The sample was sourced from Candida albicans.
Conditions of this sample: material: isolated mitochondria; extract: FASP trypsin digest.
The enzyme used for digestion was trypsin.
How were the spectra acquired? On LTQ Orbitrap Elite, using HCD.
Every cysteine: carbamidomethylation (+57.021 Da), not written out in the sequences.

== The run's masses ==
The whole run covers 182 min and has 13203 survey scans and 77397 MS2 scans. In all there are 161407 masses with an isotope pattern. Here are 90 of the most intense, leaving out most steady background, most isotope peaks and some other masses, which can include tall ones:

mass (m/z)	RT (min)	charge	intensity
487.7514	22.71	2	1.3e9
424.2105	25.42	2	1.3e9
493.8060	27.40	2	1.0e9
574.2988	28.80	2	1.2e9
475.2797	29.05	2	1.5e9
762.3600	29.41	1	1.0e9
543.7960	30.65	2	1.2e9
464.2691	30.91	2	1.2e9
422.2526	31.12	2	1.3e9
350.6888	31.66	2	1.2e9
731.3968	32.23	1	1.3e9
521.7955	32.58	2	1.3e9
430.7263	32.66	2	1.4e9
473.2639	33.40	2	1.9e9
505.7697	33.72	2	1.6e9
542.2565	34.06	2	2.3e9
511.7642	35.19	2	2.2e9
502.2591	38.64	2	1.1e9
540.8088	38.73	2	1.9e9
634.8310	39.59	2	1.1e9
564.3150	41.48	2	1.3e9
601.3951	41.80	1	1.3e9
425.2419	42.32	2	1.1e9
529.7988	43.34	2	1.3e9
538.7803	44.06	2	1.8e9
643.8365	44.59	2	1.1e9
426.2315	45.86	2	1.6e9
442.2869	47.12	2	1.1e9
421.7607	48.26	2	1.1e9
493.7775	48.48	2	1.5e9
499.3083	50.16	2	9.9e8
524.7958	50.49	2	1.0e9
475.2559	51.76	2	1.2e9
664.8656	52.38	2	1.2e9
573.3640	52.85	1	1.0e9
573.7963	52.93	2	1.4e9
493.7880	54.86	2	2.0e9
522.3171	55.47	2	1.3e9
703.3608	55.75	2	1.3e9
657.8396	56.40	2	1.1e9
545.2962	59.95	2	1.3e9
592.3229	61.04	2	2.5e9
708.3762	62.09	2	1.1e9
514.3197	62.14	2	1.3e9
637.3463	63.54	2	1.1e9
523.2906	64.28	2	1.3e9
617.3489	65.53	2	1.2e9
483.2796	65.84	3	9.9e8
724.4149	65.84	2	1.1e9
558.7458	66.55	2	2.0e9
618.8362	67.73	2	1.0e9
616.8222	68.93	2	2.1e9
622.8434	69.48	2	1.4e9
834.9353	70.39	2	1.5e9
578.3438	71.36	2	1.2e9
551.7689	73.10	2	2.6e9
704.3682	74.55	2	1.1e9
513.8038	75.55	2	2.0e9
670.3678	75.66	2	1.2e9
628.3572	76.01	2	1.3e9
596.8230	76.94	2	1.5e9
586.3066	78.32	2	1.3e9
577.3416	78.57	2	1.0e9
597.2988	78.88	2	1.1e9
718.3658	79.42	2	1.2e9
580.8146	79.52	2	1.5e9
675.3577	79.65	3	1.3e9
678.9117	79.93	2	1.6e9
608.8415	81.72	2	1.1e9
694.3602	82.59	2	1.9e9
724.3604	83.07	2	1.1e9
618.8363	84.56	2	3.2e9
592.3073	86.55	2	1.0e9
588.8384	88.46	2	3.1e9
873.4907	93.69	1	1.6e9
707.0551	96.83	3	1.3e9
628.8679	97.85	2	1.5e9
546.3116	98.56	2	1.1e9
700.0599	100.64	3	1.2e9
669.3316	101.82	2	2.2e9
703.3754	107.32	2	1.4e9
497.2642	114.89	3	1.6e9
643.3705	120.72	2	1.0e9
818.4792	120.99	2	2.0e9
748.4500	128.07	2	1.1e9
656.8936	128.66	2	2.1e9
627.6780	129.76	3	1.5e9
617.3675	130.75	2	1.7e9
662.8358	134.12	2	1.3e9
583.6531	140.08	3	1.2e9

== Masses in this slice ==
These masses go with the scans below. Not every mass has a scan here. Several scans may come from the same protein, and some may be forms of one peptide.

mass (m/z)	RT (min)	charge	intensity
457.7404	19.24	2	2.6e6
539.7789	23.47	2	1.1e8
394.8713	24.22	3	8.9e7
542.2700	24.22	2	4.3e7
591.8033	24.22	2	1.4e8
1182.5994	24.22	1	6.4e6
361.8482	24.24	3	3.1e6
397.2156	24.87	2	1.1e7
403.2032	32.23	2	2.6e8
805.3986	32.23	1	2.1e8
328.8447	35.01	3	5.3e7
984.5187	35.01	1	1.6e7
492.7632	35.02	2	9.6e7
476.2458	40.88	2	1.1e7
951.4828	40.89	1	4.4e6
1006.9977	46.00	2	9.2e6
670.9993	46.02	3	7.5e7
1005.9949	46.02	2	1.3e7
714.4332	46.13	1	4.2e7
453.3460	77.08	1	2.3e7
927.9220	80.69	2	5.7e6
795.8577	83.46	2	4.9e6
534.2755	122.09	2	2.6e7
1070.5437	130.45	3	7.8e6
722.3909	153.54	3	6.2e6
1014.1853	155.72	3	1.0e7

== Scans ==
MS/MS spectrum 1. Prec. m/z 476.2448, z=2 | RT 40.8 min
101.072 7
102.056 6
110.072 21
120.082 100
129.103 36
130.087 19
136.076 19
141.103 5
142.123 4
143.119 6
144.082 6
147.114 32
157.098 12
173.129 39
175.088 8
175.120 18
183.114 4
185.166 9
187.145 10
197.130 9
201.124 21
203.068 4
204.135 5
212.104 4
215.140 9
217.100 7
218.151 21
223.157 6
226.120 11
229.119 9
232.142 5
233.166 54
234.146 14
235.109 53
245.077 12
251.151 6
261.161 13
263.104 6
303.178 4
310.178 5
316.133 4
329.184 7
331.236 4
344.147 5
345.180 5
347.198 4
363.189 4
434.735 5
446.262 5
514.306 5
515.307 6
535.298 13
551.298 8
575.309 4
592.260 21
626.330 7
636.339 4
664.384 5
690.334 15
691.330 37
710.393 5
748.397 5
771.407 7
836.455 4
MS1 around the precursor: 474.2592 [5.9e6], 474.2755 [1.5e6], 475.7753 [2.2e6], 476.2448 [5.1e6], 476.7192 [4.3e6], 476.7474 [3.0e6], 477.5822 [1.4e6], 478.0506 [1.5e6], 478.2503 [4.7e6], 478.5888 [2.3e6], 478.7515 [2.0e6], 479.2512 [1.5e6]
Ranked matches:
#1 FIVGGDESK (confidence 99%)
From: Protein transport protein sec16 (CAALFM_C503140CA, A0A1D8PNM2)
Annotated peaks:
| m/z | ion |
|---|---|
| 102.06 | imm E |
| 120.08 | imm F |
| 129.10 | y1-H2O |
| 130.09 | y1-NH3 |
| 147.11 | y1 |
| 233.17 | a2 |
| 234.15 | y2 |
| 261.16 | b2 |
| 345.18 | y3-H2O |
| 363.19 | y3 |
| 592.26 | y6 |
| 691.33 | y7 |

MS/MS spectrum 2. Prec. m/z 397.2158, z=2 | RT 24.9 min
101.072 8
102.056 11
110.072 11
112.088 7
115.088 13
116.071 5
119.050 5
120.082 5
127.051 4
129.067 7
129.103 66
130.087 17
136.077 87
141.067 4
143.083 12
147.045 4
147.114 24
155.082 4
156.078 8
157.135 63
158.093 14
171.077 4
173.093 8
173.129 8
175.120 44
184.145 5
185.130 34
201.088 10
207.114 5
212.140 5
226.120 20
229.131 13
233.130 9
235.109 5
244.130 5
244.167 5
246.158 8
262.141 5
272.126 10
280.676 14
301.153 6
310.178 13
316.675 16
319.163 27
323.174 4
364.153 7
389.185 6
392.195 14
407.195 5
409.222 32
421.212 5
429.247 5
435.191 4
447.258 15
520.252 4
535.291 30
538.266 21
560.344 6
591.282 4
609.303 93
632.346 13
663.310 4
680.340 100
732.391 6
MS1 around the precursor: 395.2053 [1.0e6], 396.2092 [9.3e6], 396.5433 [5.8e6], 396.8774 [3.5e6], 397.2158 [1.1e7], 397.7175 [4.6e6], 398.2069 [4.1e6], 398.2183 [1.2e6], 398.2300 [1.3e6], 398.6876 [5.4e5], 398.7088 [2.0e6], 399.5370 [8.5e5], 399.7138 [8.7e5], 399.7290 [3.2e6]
Ranked matches:
#1 IAAEYAR (confidence 99%)
From: Protein transport protein sec16 (CAALFM_C503140CA, A0A1D8PNM2)
Annotated peaks:
| m/z | ion |
|---|---|
| 102.06 | imm E |
| 112.09 | imm R-NH3 |
| 115.09 | internal-AA-CO |
| 136.08 | imm Y |
| 143.08 | internal-AA |
| 157.14 | a2 |
| 158.09 | y1-NH3 |
| 173.09 | internal-AE-CO |
| 175.12 | y1 |
| 185.13 | b2 |
| 201.09 | internal-AE |
| 207.11 | internal-YA-CO |
| 229.13 | y2-NH3 |
| 235.11 | internal-YA |
| 246.16 | y2 |
| 272.13 | internal-AAE |
| 364.15 | internal-AEY |
| 392.20 | y3-NH3 |
| 409.22 | y3 |
| 435.19 | internal-AAEY |
| 520.25 | y4-H2O |
| 538.27 | y4 |
| 609.30 | y5 |
| 663.31 | y6-NH3 |
| 680.34 | y6 |

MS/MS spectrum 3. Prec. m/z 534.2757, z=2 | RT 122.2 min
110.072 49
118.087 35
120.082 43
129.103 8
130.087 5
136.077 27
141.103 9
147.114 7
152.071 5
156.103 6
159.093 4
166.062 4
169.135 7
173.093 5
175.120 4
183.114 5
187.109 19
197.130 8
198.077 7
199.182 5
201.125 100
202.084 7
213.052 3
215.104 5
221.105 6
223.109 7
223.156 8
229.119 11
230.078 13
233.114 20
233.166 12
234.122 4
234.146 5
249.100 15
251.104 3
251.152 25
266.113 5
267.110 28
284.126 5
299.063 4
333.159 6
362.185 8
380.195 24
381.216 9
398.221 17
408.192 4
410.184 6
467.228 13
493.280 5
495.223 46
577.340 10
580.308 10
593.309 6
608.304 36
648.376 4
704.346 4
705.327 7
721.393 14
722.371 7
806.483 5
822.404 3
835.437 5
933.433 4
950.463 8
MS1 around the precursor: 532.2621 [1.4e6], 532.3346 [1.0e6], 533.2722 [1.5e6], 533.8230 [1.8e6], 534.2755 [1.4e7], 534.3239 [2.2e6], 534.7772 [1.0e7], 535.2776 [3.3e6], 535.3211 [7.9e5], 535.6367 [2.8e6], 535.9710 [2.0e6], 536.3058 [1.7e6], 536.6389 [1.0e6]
Ranked matches:
#1 DIEHLLNDV (confidence 99%)
From: Large ribosomal subunit protein mL46 (CAALFM_C500820WA, Q59X93)
Annotated peaks:
| m/z | ion |
|---|---|
| 110.07 | imm H |
| 118.09 | y1 |
| 201.13 | a2 |
| 202.08 | internal-ND-CO |
| 215.10 | y2-H2O |
| 223.16 | internal-HL-CO |
| 229.12 | b2 |
| 230.08 | internal-ND |
| 233.11 | y2 |
| 249.10 | internal-EH-H2O |
| 251.15 | internal-HL |
| 267.11 | internal-EH |
| 362.19 | internal-IEH-H2O |
| 380.20 | internal-IEH |
| 467.23 | a4 |
| 493.28 | internal-IEHL |
| 495.22 | b4 |
| 608.30 | b5 |
| 721.39 | b6 |
| 822.40 | y7-NH3 |
| 835.44 | b7 |
| 933.43 | b8-NH3 |
| 950.46 | b8 |

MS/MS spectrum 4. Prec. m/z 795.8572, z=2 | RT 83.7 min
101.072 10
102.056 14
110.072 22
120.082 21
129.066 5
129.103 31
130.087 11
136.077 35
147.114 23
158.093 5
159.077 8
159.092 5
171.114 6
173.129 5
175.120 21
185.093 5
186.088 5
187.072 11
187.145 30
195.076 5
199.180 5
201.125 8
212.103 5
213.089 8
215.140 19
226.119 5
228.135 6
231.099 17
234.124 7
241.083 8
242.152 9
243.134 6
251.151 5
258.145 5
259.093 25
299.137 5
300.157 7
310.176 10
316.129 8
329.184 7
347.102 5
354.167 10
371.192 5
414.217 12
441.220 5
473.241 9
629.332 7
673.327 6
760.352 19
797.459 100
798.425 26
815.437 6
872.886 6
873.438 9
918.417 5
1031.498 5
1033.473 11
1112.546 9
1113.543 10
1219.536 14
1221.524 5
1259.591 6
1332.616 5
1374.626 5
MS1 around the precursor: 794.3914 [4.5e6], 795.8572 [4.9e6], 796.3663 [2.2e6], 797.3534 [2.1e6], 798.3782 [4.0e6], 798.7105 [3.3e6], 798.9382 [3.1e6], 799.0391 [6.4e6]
Ranked matches:
#1 EELGECLSAEYYK (confidence 99%)
From: Large ribosomal subunit protein mL46 (CAALFM_C500820WA, Q59X93)
Annotated peaks:
| m/z | ion |
|---|---|
| 102.06 | a1 |
| 129.10 | y1-H2O |
| 130.09 | y1-NH3 |
| 136.08 | imm Y |
| 147.11 | y1 |
| 231.10 | a2 |
| 241.08 | b2-H2O |
| 259.09 | b2 |
| 300.16 | internal-ELG |
| 310.18 | y2 |
| 347.10 | internal-GEC |
| 354.17 | b3-H2O |
| 473.24 | y3 |
| 673.33 | y5 |
| 760.35 | y6 |
| 873.44 | y7 |
| 1033.47 | y8 |
| 1219.54 | y10 |
| 1332.62 | y11 |

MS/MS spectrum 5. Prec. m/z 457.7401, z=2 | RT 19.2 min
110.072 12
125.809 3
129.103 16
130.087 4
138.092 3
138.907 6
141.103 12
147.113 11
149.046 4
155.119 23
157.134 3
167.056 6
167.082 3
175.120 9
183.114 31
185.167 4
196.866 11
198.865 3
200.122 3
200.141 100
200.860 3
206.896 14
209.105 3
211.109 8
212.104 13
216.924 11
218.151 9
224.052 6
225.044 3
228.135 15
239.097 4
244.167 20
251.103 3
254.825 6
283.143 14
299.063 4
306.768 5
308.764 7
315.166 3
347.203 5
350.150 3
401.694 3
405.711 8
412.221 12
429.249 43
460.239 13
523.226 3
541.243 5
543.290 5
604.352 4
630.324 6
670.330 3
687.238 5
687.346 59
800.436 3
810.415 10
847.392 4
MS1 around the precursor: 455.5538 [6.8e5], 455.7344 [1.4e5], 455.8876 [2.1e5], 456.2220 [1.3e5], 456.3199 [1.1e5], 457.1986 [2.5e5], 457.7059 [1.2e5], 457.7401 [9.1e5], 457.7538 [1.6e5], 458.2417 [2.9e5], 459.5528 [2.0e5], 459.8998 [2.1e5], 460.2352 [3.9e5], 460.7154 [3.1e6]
Ranked matches:
#1 NLGSNPNAK (confidence 99%)
From: F1F0 ATP synthase subunit f (ATP17, A0A1D8PRM5)
Annotated peaks:
| m/z | ion |
|---|---|
| 129.10 | y1-H2O |
| 130.09 | y1-NH3 |
| 147.11 | y1 |
| 200.14 | a2 |
| 211.11 | b2-NH3 |
| 212.10 | internal-NP |
| 218.15 | y2 |
| 228.14 | b2 |
| 283.14 | internal-PNA |
| 315.17 | y3-NH3 |
| 412.22 | y4-NH3 |
| 429.25 | y4 |
| 543.29 | y5 |
| 630.32 | y6 |
| 687.35 | y7 |
| 800.44 | y8 |

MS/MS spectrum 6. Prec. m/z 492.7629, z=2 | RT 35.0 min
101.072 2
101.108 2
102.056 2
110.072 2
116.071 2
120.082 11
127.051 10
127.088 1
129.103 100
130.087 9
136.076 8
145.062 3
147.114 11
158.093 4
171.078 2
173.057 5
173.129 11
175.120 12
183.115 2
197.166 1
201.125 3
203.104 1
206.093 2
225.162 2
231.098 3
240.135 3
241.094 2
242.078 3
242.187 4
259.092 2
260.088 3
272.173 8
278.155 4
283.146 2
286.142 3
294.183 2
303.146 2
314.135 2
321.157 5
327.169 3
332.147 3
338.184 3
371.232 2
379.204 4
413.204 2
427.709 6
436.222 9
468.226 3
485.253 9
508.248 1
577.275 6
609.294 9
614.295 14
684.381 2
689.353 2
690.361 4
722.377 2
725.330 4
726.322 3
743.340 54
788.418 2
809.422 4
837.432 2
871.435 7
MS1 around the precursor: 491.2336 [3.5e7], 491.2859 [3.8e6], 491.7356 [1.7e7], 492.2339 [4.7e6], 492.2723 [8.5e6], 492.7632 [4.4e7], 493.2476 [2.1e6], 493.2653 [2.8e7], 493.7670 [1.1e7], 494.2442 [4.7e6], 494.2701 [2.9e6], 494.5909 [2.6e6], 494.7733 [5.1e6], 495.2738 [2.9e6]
Ranked matches:
#1 LKEEFYR (confidence 99%)
From: Csh3p (CSH3, A0A1D8PLU5)
Annotated peaks:
| m/z | ion |
|---|---|
| 101.11 | imm K |
| 102.06 | imm E |
| 120.08 | imm F |
| 136.08 | imm Y |
| 158.09 | y1-NH3 |
| 175.12 | y1 |
| 225.16 | b2-NH3 |
| 242.19 | b2 |
| 321.16 | y2-NH3 |
| 338.18 | y2 |
| 371.23 | b3 |
| 427.71 | y6-NH3 2+ |
| 436.22 | y6 2+ |
| 468.23 | y3-NH3 |
| 485.25 | y3 |
| 614.30 | y4 |
| 725.33 | y5-H2O |
| 743.34 | y5 |
| 871.44 | y6 |
Likely co-fragmented peptide: GDSLTETMK (2+), giving y1 147.11, b2 173.06, b3 260.09, y2 278.16, y3 379.20, y4 508.25, y5 609.29, y6 722.38

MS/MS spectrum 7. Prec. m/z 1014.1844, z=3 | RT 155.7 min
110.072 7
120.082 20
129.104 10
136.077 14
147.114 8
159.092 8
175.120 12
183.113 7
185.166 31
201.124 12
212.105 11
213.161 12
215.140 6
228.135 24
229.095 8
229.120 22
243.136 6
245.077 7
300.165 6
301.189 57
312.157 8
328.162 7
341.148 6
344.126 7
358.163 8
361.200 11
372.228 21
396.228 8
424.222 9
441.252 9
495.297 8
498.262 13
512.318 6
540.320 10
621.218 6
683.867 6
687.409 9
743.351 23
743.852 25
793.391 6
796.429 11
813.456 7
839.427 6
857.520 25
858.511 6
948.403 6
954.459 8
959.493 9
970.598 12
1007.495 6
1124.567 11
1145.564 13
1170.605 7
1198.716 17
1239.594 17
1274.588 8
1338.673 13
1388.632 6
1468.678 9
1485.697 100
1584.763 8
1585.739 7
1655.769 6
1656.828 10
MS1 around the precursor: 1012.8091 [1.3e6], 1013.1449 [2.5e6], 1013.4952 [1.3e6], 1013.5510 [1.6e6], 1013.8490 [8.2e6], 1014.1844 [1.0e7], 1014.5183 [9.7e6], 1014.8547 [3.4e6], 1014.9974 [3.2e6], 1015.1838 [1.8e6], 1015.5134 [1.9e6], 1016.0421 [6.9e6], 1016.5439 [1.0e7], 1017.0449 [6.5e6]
Ranked matches:
#1 VLGGNVSSVIEDLTAVPNEGEYANLHWR as its M+1 isotope (confidence 99%)
From: Protein transport protein sec16 (CAALFM_C503140CA, A0A1D8PNM2)
Annotated peaks:
| m/z | ion |
|---|---|
| 110.07 | imm H |
| 136.08 | imm Y |
| 159.09 | imm W |
| 175.12 | y1 |
| 185.17 | a2 |
| 201.12 | internal-DL-CO |
| 212.11 | internal-PN |
| 213.16 | b2 |
| 215.14 | internal-LT |
| 228.14 | internal-NL |
| 229.10 | internal-GGN |
| 229.12 | internal-DL |
| 243.14 | internal-IE |
| 245.08 | internal-ED |
| 328.16 | internal-GGNV |
| 341.15 | internal-PNE |
| 358.16 | internal-IED |
| 361.20 | y2 |
| 424.22 | b5-NH3 |
| 441.25 | b5 |
| 498.26 | y3 |
| 540.32 | b6 |
| 743.35 | y12 2+ |
| 743.85 | y12 2+ M+1 |
| 796.43 | y6 |
| 813.46 | b9 |
| 959.49 | y7 |
| 1145.56 | y9 |
| 1170.61 | b12 |
| 1274.59 | y10 |
| 1388.63 | y11 |
| 1468.68 | y12-NH3 |
| 1485.70 | y12 |
| 1584.76 | y13 |

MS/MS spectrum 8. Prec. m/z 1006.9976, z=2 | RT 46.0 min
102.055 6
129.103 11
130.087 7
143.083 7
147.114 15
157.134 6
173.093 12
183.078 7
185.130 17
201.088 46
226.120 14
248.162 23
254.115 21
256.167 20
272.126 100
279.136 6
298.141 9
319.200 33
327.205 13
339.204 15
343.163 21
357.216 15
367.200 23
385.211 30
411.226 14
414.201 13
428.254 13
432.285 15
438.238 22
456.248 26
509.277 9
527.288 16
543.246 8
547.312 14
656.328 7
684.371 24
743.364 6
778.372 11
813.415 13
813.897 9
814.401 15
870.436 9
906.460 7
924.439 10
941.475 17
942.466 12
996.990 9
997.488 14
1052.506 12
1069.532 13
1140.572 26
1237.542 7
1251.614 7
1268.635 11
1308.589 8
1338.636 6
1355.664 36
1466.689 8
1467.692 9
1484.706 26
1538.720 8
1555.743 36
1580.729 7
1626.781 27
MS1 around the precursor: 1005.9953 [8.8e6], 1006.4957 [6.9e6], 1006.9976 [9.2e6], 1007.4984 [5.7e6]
Ranked matches:
#1 EAALAAESQAQQEHDIATK as its M+2 isotope (confidence 99%)
From: Csh3p (CSH3, A0A1D8PLU5)
Annotated peaks:
| m/z | ion |
|---|---|
| 102.06 | a1 |
| 129.10 | y1-H2O |
| 130.09 | y1-NH3 |
| 143.08 | internal-AA |
| 147.11 | y1 |
| 157.13 | internal-AL-CO |
| 173.09 | a2 |
| 183.08 | b2-H2O |
| 185.13 | internal-AL |
| 201.09 | b2 |
| 248.16 | y2 |
| 254.12 | b3-H2O |
| 256.17 | internal-AAL |
| 272.13 | b3 |
| 319.20 | y3 |
| 327.21 | internal-AALA |
| 357.22 | a4 |
| 367.20 | b4-H2O |
| 385.21 | b4 |
| 428.25 | a5 |
| 432.29 | y4 |
| 438.24 | b5-H2O |
| 456.25 | b5 |
| 509.28 | b6-H2O |
| 527.29 | b6 |
| 547.31 | y5 |
| 656.33 | b7 |
| 684.37 | y6 |
| 743.36 | b8 |
| 778.37 | y14 2+ |
| 813.42 | y7 |
| 813.90 | y15 2+ |
| 814.40 | y15 2+ M+1 |
| 870.44 | y16 2+ |
| 941.48 | y8 |
| 942.47 | b10 |
| 996.99 | precursor-H2O 2+ |
| 997.49 | precursor-NH3 2+ |
| 1052.51 | b11-H2O |
| 1069.53 | y9 |
| 1140.57 | y10 |
| 1251.61 | y11-NH3 |
| 1268.64 | y11 |
| 1338.64 | y12-NH3 |
| 1355.66 | y12 |
| 1466.69 | y13-H2O |
| 1467.69 | y13-NH3 |
| 1484.71 | y13 |
| 1538.72 | y14-NH3 |
| 1555.74 | y14 |
| 1626.78 | y15 |

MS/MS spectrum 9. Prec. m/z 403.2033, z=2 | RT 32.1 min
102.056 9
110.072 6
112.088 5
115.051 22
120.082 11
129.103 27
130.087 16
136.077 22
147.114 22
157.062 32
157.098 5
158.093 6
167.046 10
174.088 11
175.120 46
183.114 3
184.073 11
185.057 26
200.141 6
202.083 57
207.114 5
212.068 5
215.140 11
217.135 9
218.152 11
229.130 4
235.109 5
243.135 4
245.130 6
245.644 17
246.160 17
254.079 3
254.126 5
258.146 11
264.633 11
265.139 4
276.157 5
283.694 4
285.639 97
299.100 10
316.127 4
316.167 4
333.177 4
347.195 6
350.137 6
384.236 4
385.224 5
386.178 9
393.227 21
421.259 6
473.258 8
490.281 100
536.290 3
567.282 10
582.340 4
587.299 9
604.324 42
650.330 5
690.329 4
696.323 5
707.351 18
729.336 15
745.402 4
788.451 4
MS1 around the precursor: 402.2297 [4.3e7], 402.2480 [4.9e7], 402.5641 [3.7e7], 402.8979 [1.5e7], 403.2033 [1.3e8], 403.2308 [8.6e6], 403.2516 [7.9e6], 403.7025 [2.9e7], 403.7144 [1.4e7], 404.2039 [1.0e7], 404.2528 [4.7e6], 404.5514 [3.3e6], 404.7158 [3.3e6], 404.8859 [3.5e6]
Ranked matches:
#1 SNNPFAR (confidence 99%)
From: F1F0 ATP synthase subunit f (ATP17, A0A1D8PRM5)
Annotated peaks:
| m/z | ion |
|---|---|
| 112.09 | imm R-NH3 |
| 120.08 | imm F |
| 158.09 | y1-NH3 |
| 174.09 | a2 |
| 175.12 | y1 |
| 184.07 | b2-H2O |
| 185.06 | b2-NH3 |
| 202.08 | b2 |
| 217.14 | internal-PF-CO |
| 229.13 | y2-NH3 |
| 245.13 | internal-PF |
| 245.64 | y4 2+ |
| 246.16 | y2 |
| 299.10 | b3-NH3 |
| 316.13 | b3 |
| 316.17 | internal-PFA |
| 393.23 | y3 |
| 473.26 | y4-NH3 |
| 490.28 | y4 |
| 587.30 | y5-NH3 |
| 604.32 | y5 |

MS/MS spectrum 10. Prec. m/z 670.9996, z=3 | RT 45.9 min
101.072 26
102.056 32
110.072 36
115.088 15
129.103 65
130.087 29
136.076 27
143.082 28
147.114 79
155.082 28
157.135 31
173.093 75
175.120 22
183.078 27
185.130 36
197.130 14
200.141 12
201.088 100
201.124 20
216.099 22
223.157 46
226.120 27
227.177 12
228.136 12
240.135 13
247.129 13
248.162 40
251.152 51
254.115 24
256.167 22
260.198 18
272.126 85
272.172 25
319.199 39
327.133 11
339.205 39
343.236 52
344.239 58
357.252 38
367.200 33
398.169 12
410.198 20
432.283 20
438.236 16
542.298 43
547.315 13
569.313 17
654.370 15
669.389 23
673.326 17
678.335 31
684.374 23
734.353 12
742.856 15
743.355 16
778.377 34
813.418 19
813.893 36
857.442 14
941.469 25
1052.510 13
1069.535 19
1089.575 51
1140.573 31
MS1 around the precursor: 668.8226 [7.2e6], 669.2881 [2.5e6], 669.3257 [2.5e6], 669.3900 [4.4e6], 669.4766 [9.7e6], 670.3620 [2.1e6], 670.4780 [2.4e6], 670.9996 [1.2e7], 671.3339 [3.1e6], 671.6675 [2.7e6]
Ranked matches:
#1 EAALAAESQAQQEHDIATK (confidence 99%)
From: Csh3p (CSH3, A0A1D8PLU5)
Annotated peaks:
| m/z | ion |
|---|---|
| 101.07 | imm Q |
| 102.06 | a1 |
| 110.07 | imm H |
| 115.09 | internal-AA-CO |
| 129.10 | y1-H2O |
| 130.09 | y1-NH3 |
| 143.08 | internal-AA |
| 147.11 | y1 |
| 157.14 | internal-AL-CO |
| 173.09 | a2 |
| 183.08 | b2-H2O |
| 185.13 | internal-AL |
| 201.09 | b2 |
| 216.10 | internal-SQ |
| 248.16 | y2 |
| 254.12 | b3-H2O |
| 256.17 | internal-AAL |
| 272.13 | b3 |
| 319.20 | y3 |
| 367.20 | b4-H2O |
| 432.28 | y4 |
| 438.24 | b5-H2O |
| 547.32 | y5 |
| 678.34 | y12 2+ |
| 684.37 | y6 |
| 742.86 | y13 2+ |
| 743.36 | b8 |
| 778.38 | y14 2+ |
| 813.42 | y7 |
| 813.89 | y15 2+ |
| 941.47 | y8 |
| 1052.51 | b11-H2O |
| 1069.54 | y9 |
| 1140.57 | y10 |

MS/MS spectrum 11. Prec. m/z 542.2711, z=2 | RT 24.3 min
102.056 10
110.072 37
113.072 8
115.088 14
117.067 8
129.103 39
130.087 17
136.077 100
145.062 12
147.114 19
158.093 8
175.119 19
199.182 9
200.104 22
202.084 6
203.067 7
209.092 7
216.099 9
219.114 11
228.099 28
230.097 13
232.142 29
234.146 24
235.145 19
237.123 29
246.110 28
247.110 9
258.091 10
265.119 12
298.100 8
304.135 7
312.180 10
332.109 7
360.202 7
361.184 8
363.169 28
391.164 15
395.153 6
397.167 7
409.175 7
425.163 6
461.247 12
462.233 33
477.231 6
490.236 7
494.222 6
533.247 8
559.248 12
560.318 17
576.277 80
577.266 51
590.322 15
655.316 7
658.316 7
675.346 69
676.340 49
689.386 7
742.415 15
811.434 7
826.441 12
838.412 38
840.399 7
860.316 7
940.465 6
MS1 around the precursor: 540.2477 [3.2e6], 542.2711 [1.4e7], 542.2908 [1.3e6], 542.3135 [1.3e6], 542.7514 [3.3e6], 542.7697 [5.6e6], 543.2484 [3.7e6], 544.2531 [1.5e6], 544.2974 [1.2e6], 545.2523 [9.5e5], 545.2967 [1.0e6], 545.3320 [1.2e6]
Ranked matches:
#1 PCHVIQDSK (confidence 90%)
From: Large ribosomal subunit protein mL46 (CAALFM_C500820WA, Q59X93)
Annotated peaks:
| m/z | ion |
|---|---|
| 110.07 | imm H |
| 129.10 | y1-H2O |
| 130.09 | y1-NH3 |
| 147.11 | y1 |
| 230.10 | a2 |
| 234.15 | y2 |
| 258.09 | b2 |
| 395.15 | b3 |
| 477.23 | y4 |
| 494.22 | b4 |
| 590.32 | y5 |
| 689.39 | y6 |
| 826.44 | y7 |

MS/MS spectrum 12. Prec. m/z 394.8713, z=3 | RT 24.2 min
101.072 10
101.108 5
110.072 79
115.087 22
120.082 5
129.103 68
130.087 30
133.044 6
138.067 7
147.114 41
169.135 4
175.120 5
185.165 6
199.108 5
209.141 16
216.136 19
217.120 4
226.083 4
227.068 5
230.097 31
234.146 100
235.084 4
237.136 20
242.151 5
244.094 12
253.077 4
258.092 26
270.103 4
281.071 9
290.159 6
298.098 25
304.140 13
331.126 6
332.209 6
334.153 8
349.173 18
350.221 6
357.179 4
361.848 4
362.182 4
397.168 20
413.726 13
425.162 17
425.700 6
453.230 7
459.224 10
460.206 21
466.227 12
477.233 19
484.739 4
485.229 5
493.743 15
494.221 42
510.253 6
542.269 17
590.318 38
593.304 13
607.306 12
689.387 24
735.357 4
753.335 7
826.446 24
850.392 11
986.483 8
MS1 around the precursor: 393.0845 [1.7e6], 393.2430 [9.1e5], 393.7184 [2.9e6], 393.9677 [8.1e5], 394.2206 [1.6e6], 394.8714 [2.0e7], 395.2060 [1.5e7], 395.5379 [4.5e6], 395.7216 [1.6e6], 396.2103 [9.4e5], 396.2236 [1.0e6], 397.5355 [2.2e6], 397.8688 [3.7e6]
Compared with scan 11, the neutral mass is about 99.06 Da heavier. The two peak together, so the shorter may have broken off the longer in the ion source. The peaks in common include scan 11's y1, y2, y4, y5, y6 and y7. Shifted by that mass: that scan's b3 to 494.22 (b4 here).
Ranked matches:
#1 VPCHVIQDSK (confidence 99%)
From: Large ribosomal subunit protein mL46 (CAALFM_C500820WA, Q59X93)
Annotated peaks:
| m/z | ion |
|---|---|
| 101.07 | imm Q |
| 101.11 | imm K |
| 110.07 | imm H |
| 129.10 | y1-H2O |
| 130.09 | y1-NH3 |
| 133.04 | imm C(cam) |
| 147.11 | y1 |
| 169.14 | a2 |
| 209.14 | internal-HV-CO |
| 216.14 | y2-H2O |
| 217.12 | y2-NH3 |
| 230.10 | internal-PC-CO |
| 234.15 | y2 |
| 237.14 | internal-HV |
| 242.15 | internal-IQ |
| 244.09 | internal-QD |
| 258.09 | internal-PC |
| 270.10 | internal-CH-CO |
| 298.10 | internal-CH |
| 331.13 | internal-QDS |
| 349.17 | y3 |
| 350.22 | internal-HVI |
| 357.18 | internal-IQD |
| 361.85 | y9 3+ |
| 362.18 | y9 3+ M+1 |
| 397.17 | internal-CHV |
| 413.73 | y7 2+ |
| 459.22 | y4-H2O |
| 460.21 | y4-NH3 |
| 466.23 | b8-H2O 2+ |
| 477.23 | y4 |
| 484.74 | y8-H2O 2+ |
| 485.23 | y8-NH3 2+ |
| 493.74 | y8 2+ |
| 494.22 | b4 |
| 510.25 | internal-CHVI |
| 542.27 | y9 2+ |
| 590.32 | y5 |
| 607.31 | internal-PCHVI |
| 689.39 | y6 |
| 826.45 | y7 |
| 986.48 | y8 |

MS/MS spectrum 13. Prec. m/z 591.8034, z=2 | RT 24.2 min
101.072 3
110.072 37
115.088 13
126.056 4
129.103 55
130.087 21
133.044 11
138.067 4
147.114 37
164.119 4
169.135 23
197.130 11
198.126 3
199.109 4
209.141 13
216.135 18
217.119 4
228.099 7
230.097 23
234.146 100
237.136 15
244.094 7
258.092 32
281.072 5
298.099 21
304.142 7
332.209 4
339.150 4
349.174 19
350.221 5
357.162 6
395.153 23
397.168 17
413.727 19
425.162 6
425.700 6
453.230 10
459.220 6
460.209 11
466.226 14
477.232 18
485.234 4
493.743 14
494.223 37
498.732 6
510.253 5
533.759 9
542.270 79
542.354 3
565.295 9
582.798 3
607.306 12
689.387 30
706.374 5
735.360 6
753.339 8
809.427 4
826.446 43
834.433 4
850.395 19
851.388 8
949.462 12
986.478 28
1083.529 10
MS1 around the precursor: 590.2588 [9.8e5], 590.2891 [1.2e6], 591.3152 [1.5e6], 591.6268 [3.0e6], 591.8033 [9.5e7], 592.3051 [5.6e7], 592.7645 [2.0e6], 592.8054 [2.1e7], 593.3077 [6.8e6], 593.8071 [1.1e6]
Same neutral mass as scan 12, in a different charge state and at about the same time. Recurring here: that scan's y3, y4, y6, y7, y7 2+, y8, y8 2+ and y9 2+.
Ranked matches:
#1 VPCHVIQDSK (confidence 98%)
From: Large ribosomal subunit protein mL46 (CAALFM_C500820WA, Q59X93)
Annotated peaks:
| m/z | ion |
|---|---|
| 101.07 | imm Q |
| 110.07 | imm H |
| 129.10 | y1-H2O |
| 130.09 | y1-NH3 |
| 133.04 | imm C(cam) |
| 147.11 | y1 |
| 169.14 | a2 |
| 197.13 | b2 |
| 209.14 | internal-HV-CO |
| 216.14 | y2-H2O |
| 217.12 | y2-NH3 |
| 230.10 | internal-PC-CO |
| 234.15 | y2 |
| 237.14 | internal-HV |
| 244.09 | internal-QD |
| 258.09 | internal-PC |
| 298.10 | internal-CH |
| 339.15 | b3-H2O |
| 349.17 | y3 |
| 350.22 | internal-HVI |
| 357.16 | b3 |
| 395.15 | internal-PCH |
| 397.17 | internal-CHV |
| 413.73 | y7 2+ |
| 459.22 | y4-H2O |
| 460.21 | y4-NH3 |
| 466.23 | b8-H2O 2+ |
| 477.23 | y4 |
| 485.23 | y8-NH3 2+ |
| 493.74 | y8 2+ |
| 494.22 | b4 |
| 510.25 | internal-CHVI |
| 533.76 | y9-NH3 2+ |
| 542.27 | y9 2+ |
| 582.80 | precursor-H2O 2+ |
| 607.31 | internal-PCHVI |
| 689.39 | y6 |
| 706.37 | b6 |
| 735.36 | internal-PCHVIQ |
| 809.43 | y7-NH3 |
| 826.45 | y7 |
| 834.43 | b7 |
| 949.46 | b8 |
| 986.48 | y8 |
| 1083.53 | y9 |

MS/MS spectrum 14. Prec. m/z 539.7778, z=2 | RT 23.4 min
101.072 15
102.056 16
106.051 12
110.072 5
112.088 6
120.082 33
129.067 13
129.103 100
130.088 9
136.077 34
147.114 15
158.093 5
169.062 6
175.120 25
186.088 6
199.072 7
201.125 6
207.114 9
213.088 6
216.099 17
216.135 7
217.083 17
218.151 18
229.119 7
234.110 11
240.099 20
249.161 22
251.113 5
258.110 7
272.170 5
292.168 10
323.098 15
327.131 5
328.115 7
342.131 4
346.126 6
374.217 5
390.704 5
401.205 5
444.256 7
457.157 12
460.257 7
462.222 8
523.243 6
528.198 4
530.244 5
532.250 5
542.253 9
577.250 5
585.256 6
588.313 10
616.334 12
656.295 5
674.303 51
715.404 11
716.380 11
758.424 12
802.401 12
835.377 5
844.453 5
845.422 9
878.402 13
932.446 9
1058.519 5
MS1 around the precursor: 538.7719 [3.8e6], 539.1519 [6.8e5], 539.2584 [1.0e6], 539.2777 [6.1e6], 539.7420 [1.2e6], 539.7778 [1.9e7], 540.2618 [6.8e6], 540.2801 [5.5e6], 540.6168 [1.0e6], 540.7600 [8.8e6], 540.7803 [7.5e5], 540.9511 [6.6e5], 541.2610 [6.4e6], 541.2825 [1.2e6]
Ranked matches:
#1 LYKPDEDAK (confidence 99%)
From: Csh3p (CSH3, A0A1D8PLU5)
Annotated peaks:
| m/z | ion |
|---|---|
| 102.06 | imm E |
| 129.10 | y1-H2O |
| 130.09 | y1-NH3 |
| 136.08 | imm Y |
| 147.11 | y1 |
| 201.13 | y2-NH3 |
| 218.15 | y2 |
| 249.16 | a2 |
| 342.13 | internal-PDE |
| 457.16 | internal-PDED |
| 462.22 | y4 |
| 528.20 | internal-PDEDA |
| 577.25 | y5 |
| 656.30 | y6-H2O |
| 674.30 | y6 |
| 802.40 | y7 |
| 932.45 | b8 |

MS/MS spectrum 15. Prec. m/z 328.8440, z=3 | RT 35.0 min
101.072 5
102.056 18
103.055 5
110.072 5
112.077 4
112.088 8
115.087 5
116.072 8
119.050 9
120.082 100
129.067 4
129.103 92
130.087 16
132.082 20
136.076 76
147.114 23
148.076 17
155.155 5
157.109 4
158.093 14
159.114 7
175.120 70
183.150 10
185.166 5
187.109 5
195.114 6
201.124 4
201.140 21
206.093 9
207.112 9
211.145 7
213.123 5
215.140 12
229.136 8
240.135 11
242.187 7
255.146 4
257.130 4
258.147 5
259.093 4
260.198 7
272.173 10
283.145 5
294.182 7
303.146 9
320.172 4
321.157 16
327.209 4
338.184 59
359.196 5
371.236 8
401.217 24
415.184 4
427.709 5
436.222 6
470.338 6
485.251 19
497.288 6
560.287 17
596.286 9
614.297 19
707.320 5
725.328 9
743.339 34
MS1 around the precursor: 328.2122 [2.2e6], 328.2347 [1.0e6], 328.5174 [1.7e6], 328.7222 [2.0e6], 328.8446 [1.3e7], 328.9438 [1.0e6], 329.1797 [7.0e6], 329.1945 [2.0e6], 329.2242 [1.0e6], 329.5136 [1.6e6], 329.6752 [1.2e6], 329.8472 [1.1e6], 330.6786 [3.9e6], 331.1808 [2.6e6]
Same neutral mass as scan 6, in a different charge state and at about the same time. Recurring here: that scan's b2, y1, y2, y3, y4, y5 and y6 2+.
Ranked matches:
#1 LKEEFYR (confidence 99%)
From: Csh3p (CSH3, A0A1D8PLU5)
Annotated peaks:
| m/z | ion |
|---|---|
| 102.06 | imm E |
| 112.09 | imm R-NH3 |
| 120.08 | imm F |
| 136.08 | imm Y |
| 157.11 | y1-H2O |
| 158.09 | y1-NH3 |
| 175.12 | y1 |
| 240.14 | internal-KE-H2O |
| 242.19 | b2 |
| 258.15 | internal-KE |
| 259.09 | internal-EE |
| 320.17 | y2-H2O |
| 321.16 | y2-NH3 |
| 338.18 | y2 |
| 427.71 | y6-NH3 2+ |
| 436.22 | y6 2+ |
| 485.25 | y3 |
| 596.29 | y4-H2O |
| 614.30 | y4 |
| 725.33 | y5-H2O |
| 743.34 | y5 |

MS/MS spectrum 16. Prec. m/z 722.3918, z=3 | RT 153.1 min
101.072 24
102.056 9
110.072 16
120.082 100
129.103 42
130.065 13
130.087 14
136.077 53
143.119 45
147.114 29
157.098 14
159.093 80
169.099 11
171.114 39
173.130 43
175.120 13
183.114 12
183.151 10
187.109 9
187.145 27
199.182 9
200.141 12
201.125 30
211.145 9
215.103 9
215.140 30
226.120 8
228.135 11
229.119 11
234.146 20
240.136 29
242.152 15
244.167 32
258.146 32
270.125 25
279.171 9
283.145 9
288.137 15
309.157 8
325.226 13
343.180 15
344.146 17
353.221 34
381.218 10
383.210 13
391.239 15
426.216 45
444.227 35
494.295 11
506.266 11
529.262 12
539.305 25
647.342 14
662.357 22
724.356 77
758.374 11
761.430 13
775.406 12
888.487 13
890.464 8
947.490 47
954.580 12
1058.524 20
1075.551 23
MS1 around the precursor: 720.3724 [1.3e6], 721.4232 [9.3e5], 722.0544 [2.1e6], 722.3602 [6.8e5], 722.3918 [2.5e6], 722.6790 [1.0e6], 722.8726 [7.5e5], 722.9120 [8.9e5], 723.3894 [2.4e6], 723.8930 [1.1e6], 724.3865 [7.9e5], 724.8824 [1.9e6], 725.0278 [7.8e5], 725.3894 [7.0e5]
Ranked matches:
#1 LDNSGINTVFTLIQSGNLEK as its M+2 isotope (confidence 70%)
#2 LDN(deam)SGINTVFTLIQSGNLEK as its M+1 isotope (confidence 10%)
The extra dalton could be deamidation or an isotope peak.
From: Protein transport protein sec16 (CAALFM_C503140CA, A0A1D8PNM2), if the peptide is right
Annotated peaks, taking the likeliest candidate:
| m/z | ion |
|---|---|
| 101.07 | imm Q |
| 102.06 | imm E |
| 120.08 | imm F |
| 129.10 | y1-H2O |
| 130.07 | y2-NH3 2+ |
| 130.09 | y1-NH3 |
| 147.11 | y1 |
| 201.13 | a2 |
| 229.12 | b2 |
| 258.15 | y2-H2O |
| 647.34 | y6 |
| 758.37 | y7-NH3 |
| 775.41 | y7 |
| 888.49 | y8 |

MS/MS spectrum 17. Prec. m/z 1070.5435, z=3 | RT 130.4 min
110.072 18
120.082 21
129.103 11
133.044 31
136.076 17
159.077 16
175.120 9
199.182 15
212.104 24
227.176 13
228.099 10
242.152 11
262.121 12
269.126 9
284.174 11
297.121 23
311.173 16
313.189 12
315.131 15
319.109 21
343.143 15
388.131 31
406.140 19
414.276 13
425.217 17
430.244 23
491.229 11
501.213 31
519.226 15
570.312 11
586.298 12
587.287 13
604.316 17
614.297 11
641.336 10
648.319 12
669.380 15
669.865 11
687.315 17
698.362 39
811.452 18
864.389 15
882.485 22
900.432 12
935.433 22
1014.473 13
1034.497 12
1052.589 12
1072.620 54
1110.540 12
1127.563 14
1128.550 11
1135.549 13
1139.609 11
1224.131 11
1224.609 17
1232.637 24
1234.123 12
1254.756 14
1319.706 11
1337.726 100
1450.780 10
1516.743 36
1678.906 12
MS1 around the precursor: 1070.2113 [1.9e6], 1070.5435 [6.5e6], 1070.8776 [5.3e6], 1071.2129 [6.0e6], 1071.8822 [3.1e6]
Ranked matches:
#1 SACSILNPNVNFDVNNLPTSGLAIGATNAHK (confidence 99%)
From: Protein transport protein sec16 (CAALFM_C503140CA, A0A1D8PNM2)
Annotated peaks:
| m/z | ion |
|---|---|
| 110.07 | imm H |
| 120.08 | imm F |
| 129.10 | y1-H2O |
| 133.04 | imm C(cam) |
| 159.08 | b2 |
| 199.18 | internal-IL-CO |
| 212.10 | internal-NP |
| 227.18 | internal-IL |
| 242.15 | internal-GLA |
| 262.12 | internal-NF |
| 284.17 | y2 |
| 311.17 | internal-PNV |
| 313.19 | internal-AIGA |
| 319.11 | b3 |
| 388.13 | b4-H2O |
| 406.14 | b4 |
| 425.22 | internal-NPNV |
| 491.23 | a5 |
| 501.21 | b5-H2O |
| 519.23 | b5 |
| 570.31 | y12 2+ |
| 614.30 | b6-H2O |
| 641.34 | y6 |
| 687.32 | internal-PNVNFD |
| 698.36 | y7 |
| 811.45 | y8 |
| 882.49 | y9 |
| 1052.59 | y11 |
| 1139.61 | y12 |
| 1224.13 | y24-NH3 2+ |
| 1232.64 | y24 2+ |
| 1319.71 | y14-H2O |
| 1337.73 | y14 |
| 1678.91 | y17 |

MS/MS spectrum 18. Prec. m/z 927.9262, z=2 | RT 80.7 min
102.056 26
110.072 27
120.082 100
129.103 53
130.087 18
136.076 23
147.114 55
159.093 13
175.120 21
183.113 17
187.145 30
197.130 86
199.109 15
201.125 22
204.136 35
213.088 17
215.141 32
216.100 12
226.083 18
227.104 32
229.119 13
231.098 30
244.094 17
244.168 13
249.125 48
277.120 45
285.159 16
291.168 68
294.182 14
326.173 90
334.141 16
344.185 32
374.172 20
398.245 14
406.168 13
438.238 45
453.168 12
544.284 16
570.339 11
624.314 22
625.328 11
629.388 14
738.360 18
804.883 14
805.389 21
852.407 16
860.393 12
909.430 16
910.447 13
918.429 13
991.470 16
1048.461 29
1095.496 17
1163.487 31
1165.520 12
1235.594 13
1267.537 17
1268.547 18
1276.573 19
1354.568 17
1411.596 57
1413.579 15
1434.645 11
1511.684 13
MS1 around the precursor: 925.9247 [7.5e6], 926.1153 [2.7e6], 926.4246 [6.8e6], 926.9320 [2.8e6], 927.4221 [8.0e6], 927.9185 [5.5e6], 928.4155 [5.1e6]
Ranked matches:
#1 ITEVGSGDDQNNWFSGK as its M+1 isotope (confidence 99%)
From: Protein transport protein sec16 (CAALFM_C503140CA, A0A1D8PNM2)
Annotated peaks:
| m/z | ion |
|---|---|
| 102.06 | imm E |
| 120.08 | imm F |
| 129.10 | y1-H2O |
| 130.09 | y1-NH3 |
| 147.11 | y1 |
| 159.09 | imm W |
| 187.15 | a2 |
| 197.13 | b2-H2O |
| 201.13 | internal-EV-CO |
| 204.14 | y2 |
| 213.09 | internal-TE-H2O |
| 215.14 | b2 |
| 216.10 | internal-DQ-CO |
| 229.12 | internal-EV |
| 231.10 | internal-TE |
| 244.09 | internal-DQ |
| 291.17 | y3 |
| 326.17 | b3-H2O |
| 344.19 | b3 |
| 438.24 | y4 |
| 624.31 | y5 |
| 738.36 | y6 |
| 852.41 | y7 |
| 918.43 | precursor-H2O 2+ |
| 1095.50 | y9 |
| 1267.54 | y11 |
| 1268.55 | y11 M+1 |
| 1354.57 | y12 |
| 1411.60 | y13 |

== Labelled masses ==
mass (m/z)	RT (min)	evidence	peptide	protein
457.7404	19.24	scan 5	NLGSNPNAK	ATP17
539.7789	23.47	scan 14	LYKPDEDAK	CSH3
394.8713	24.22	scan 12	VPCHVIQDSK	Large ribosomal subunit protein mL46 (Q59X93)
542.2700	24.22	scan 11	PCHVIQDSK	Large ribosomal subunit protein mL46 (Q59X93)
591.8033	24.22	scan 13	VPCHVIQDSK	Large ribosomal subunit protein mL46 (Q59X93)
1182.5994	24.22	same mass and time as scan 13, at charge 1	VPCHVIQDSK	Large ribosomal subunit protein mL46 (Q59X93)
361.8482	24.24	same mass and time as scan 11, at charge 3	PCHVIQDSK	Large ribosomal subunit protein mL46 (Q59X93)
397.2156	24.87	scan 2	IAAEYAR	Protein transport protein sec16 (A0A1D8PNM2)
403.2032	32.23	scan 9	SNNPFAR	ATP17
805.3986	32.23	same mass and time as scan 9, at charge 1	SNNPFAR	ATP17
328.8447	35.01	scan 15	LKEEFYR	CSH3
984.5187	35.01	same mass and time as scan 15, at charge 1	LKEEFYR	CSH3
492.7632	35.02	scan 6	LKEEFYR	CSH3
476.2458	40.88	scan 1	FIVGGDESK	Protein transport protein sec16 (A0A1D8PNM2)
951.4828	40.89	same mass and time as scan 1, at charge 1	FIVGGDESK	Protein transport protein sec16 (A0A1D8PNM2)
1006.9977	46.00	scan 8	EAALAAESQAQQEHDIATK as its M+2 isotope	CSH3
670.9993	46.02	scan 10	EAALAAESQAQQEHDIATK	CSH3
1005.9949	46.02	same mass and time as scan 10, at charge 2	EAALAAESQAQQEHDIATK	CSH3
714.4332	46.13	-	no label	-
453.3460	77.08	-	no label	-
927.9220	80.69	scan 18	ITEVGSGDDQNNWFSGK as its M+1 isotope	Protein transport protein sec16 (A0A1D8PNM2)
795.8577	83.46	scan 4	EELGECLSAEYYK	Large ribosomal subunit protein mL46 (Q59X93)
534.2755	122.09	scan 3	DIEHLLNDV	Large ribosomal subunit protein mL46 (Q59X93)
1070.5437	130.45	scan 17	SACSILNPNVNFDVNNLPTSGLAIGATNAHK	Protein transport protein sec16 (A0A1D8PNM2)
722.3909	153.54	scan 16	LDNSGINTVFTLIQSGNLEK as its M+2 isotope (uncertain)	Protein transport protein sec16 (A0A1D8PNM2), if the peptide is right
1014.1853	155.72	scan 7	VLGGNVSSVIEDLTAVPNEGEYANLHWR as its M+1 isotope	Protein transport protein sec16 (A0A1D8PNM2)

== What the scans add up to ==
- Scans 1, 2, 7, 17 and 18: 5 peptides of Protein transport protein sec16 (CAALFM_C503140CA, A0A1D8PNM2). These scans cover residues 907-937, 983-989, 1011-1038, 1174-1190 and 1206-1214 of its 2091 residues. Scan 16 may belong here too.
- Scans 3, 4, 11, 12 and 13: 4 peptides of Large ribosomal subunit protein mL46 (CAALFM_C500820WA, Q59X93). These scans cover residues 221-230 and 262-283 of its 283 residues.
- Scans 5 and 9: 2 peptides of F1F0 ATP synthase subunit f (ATP17, A0A1D8PRM5). These scans cover residues 22-30 and 53-59 of its 102 residues.
- Scans 6, 8, 10, 14 and 15: 3 peptides of Csh3p (CSH3, A0A1D8PLU5). These scans cover residues 82-90, 166-172 and 177-195 of its 236 residues.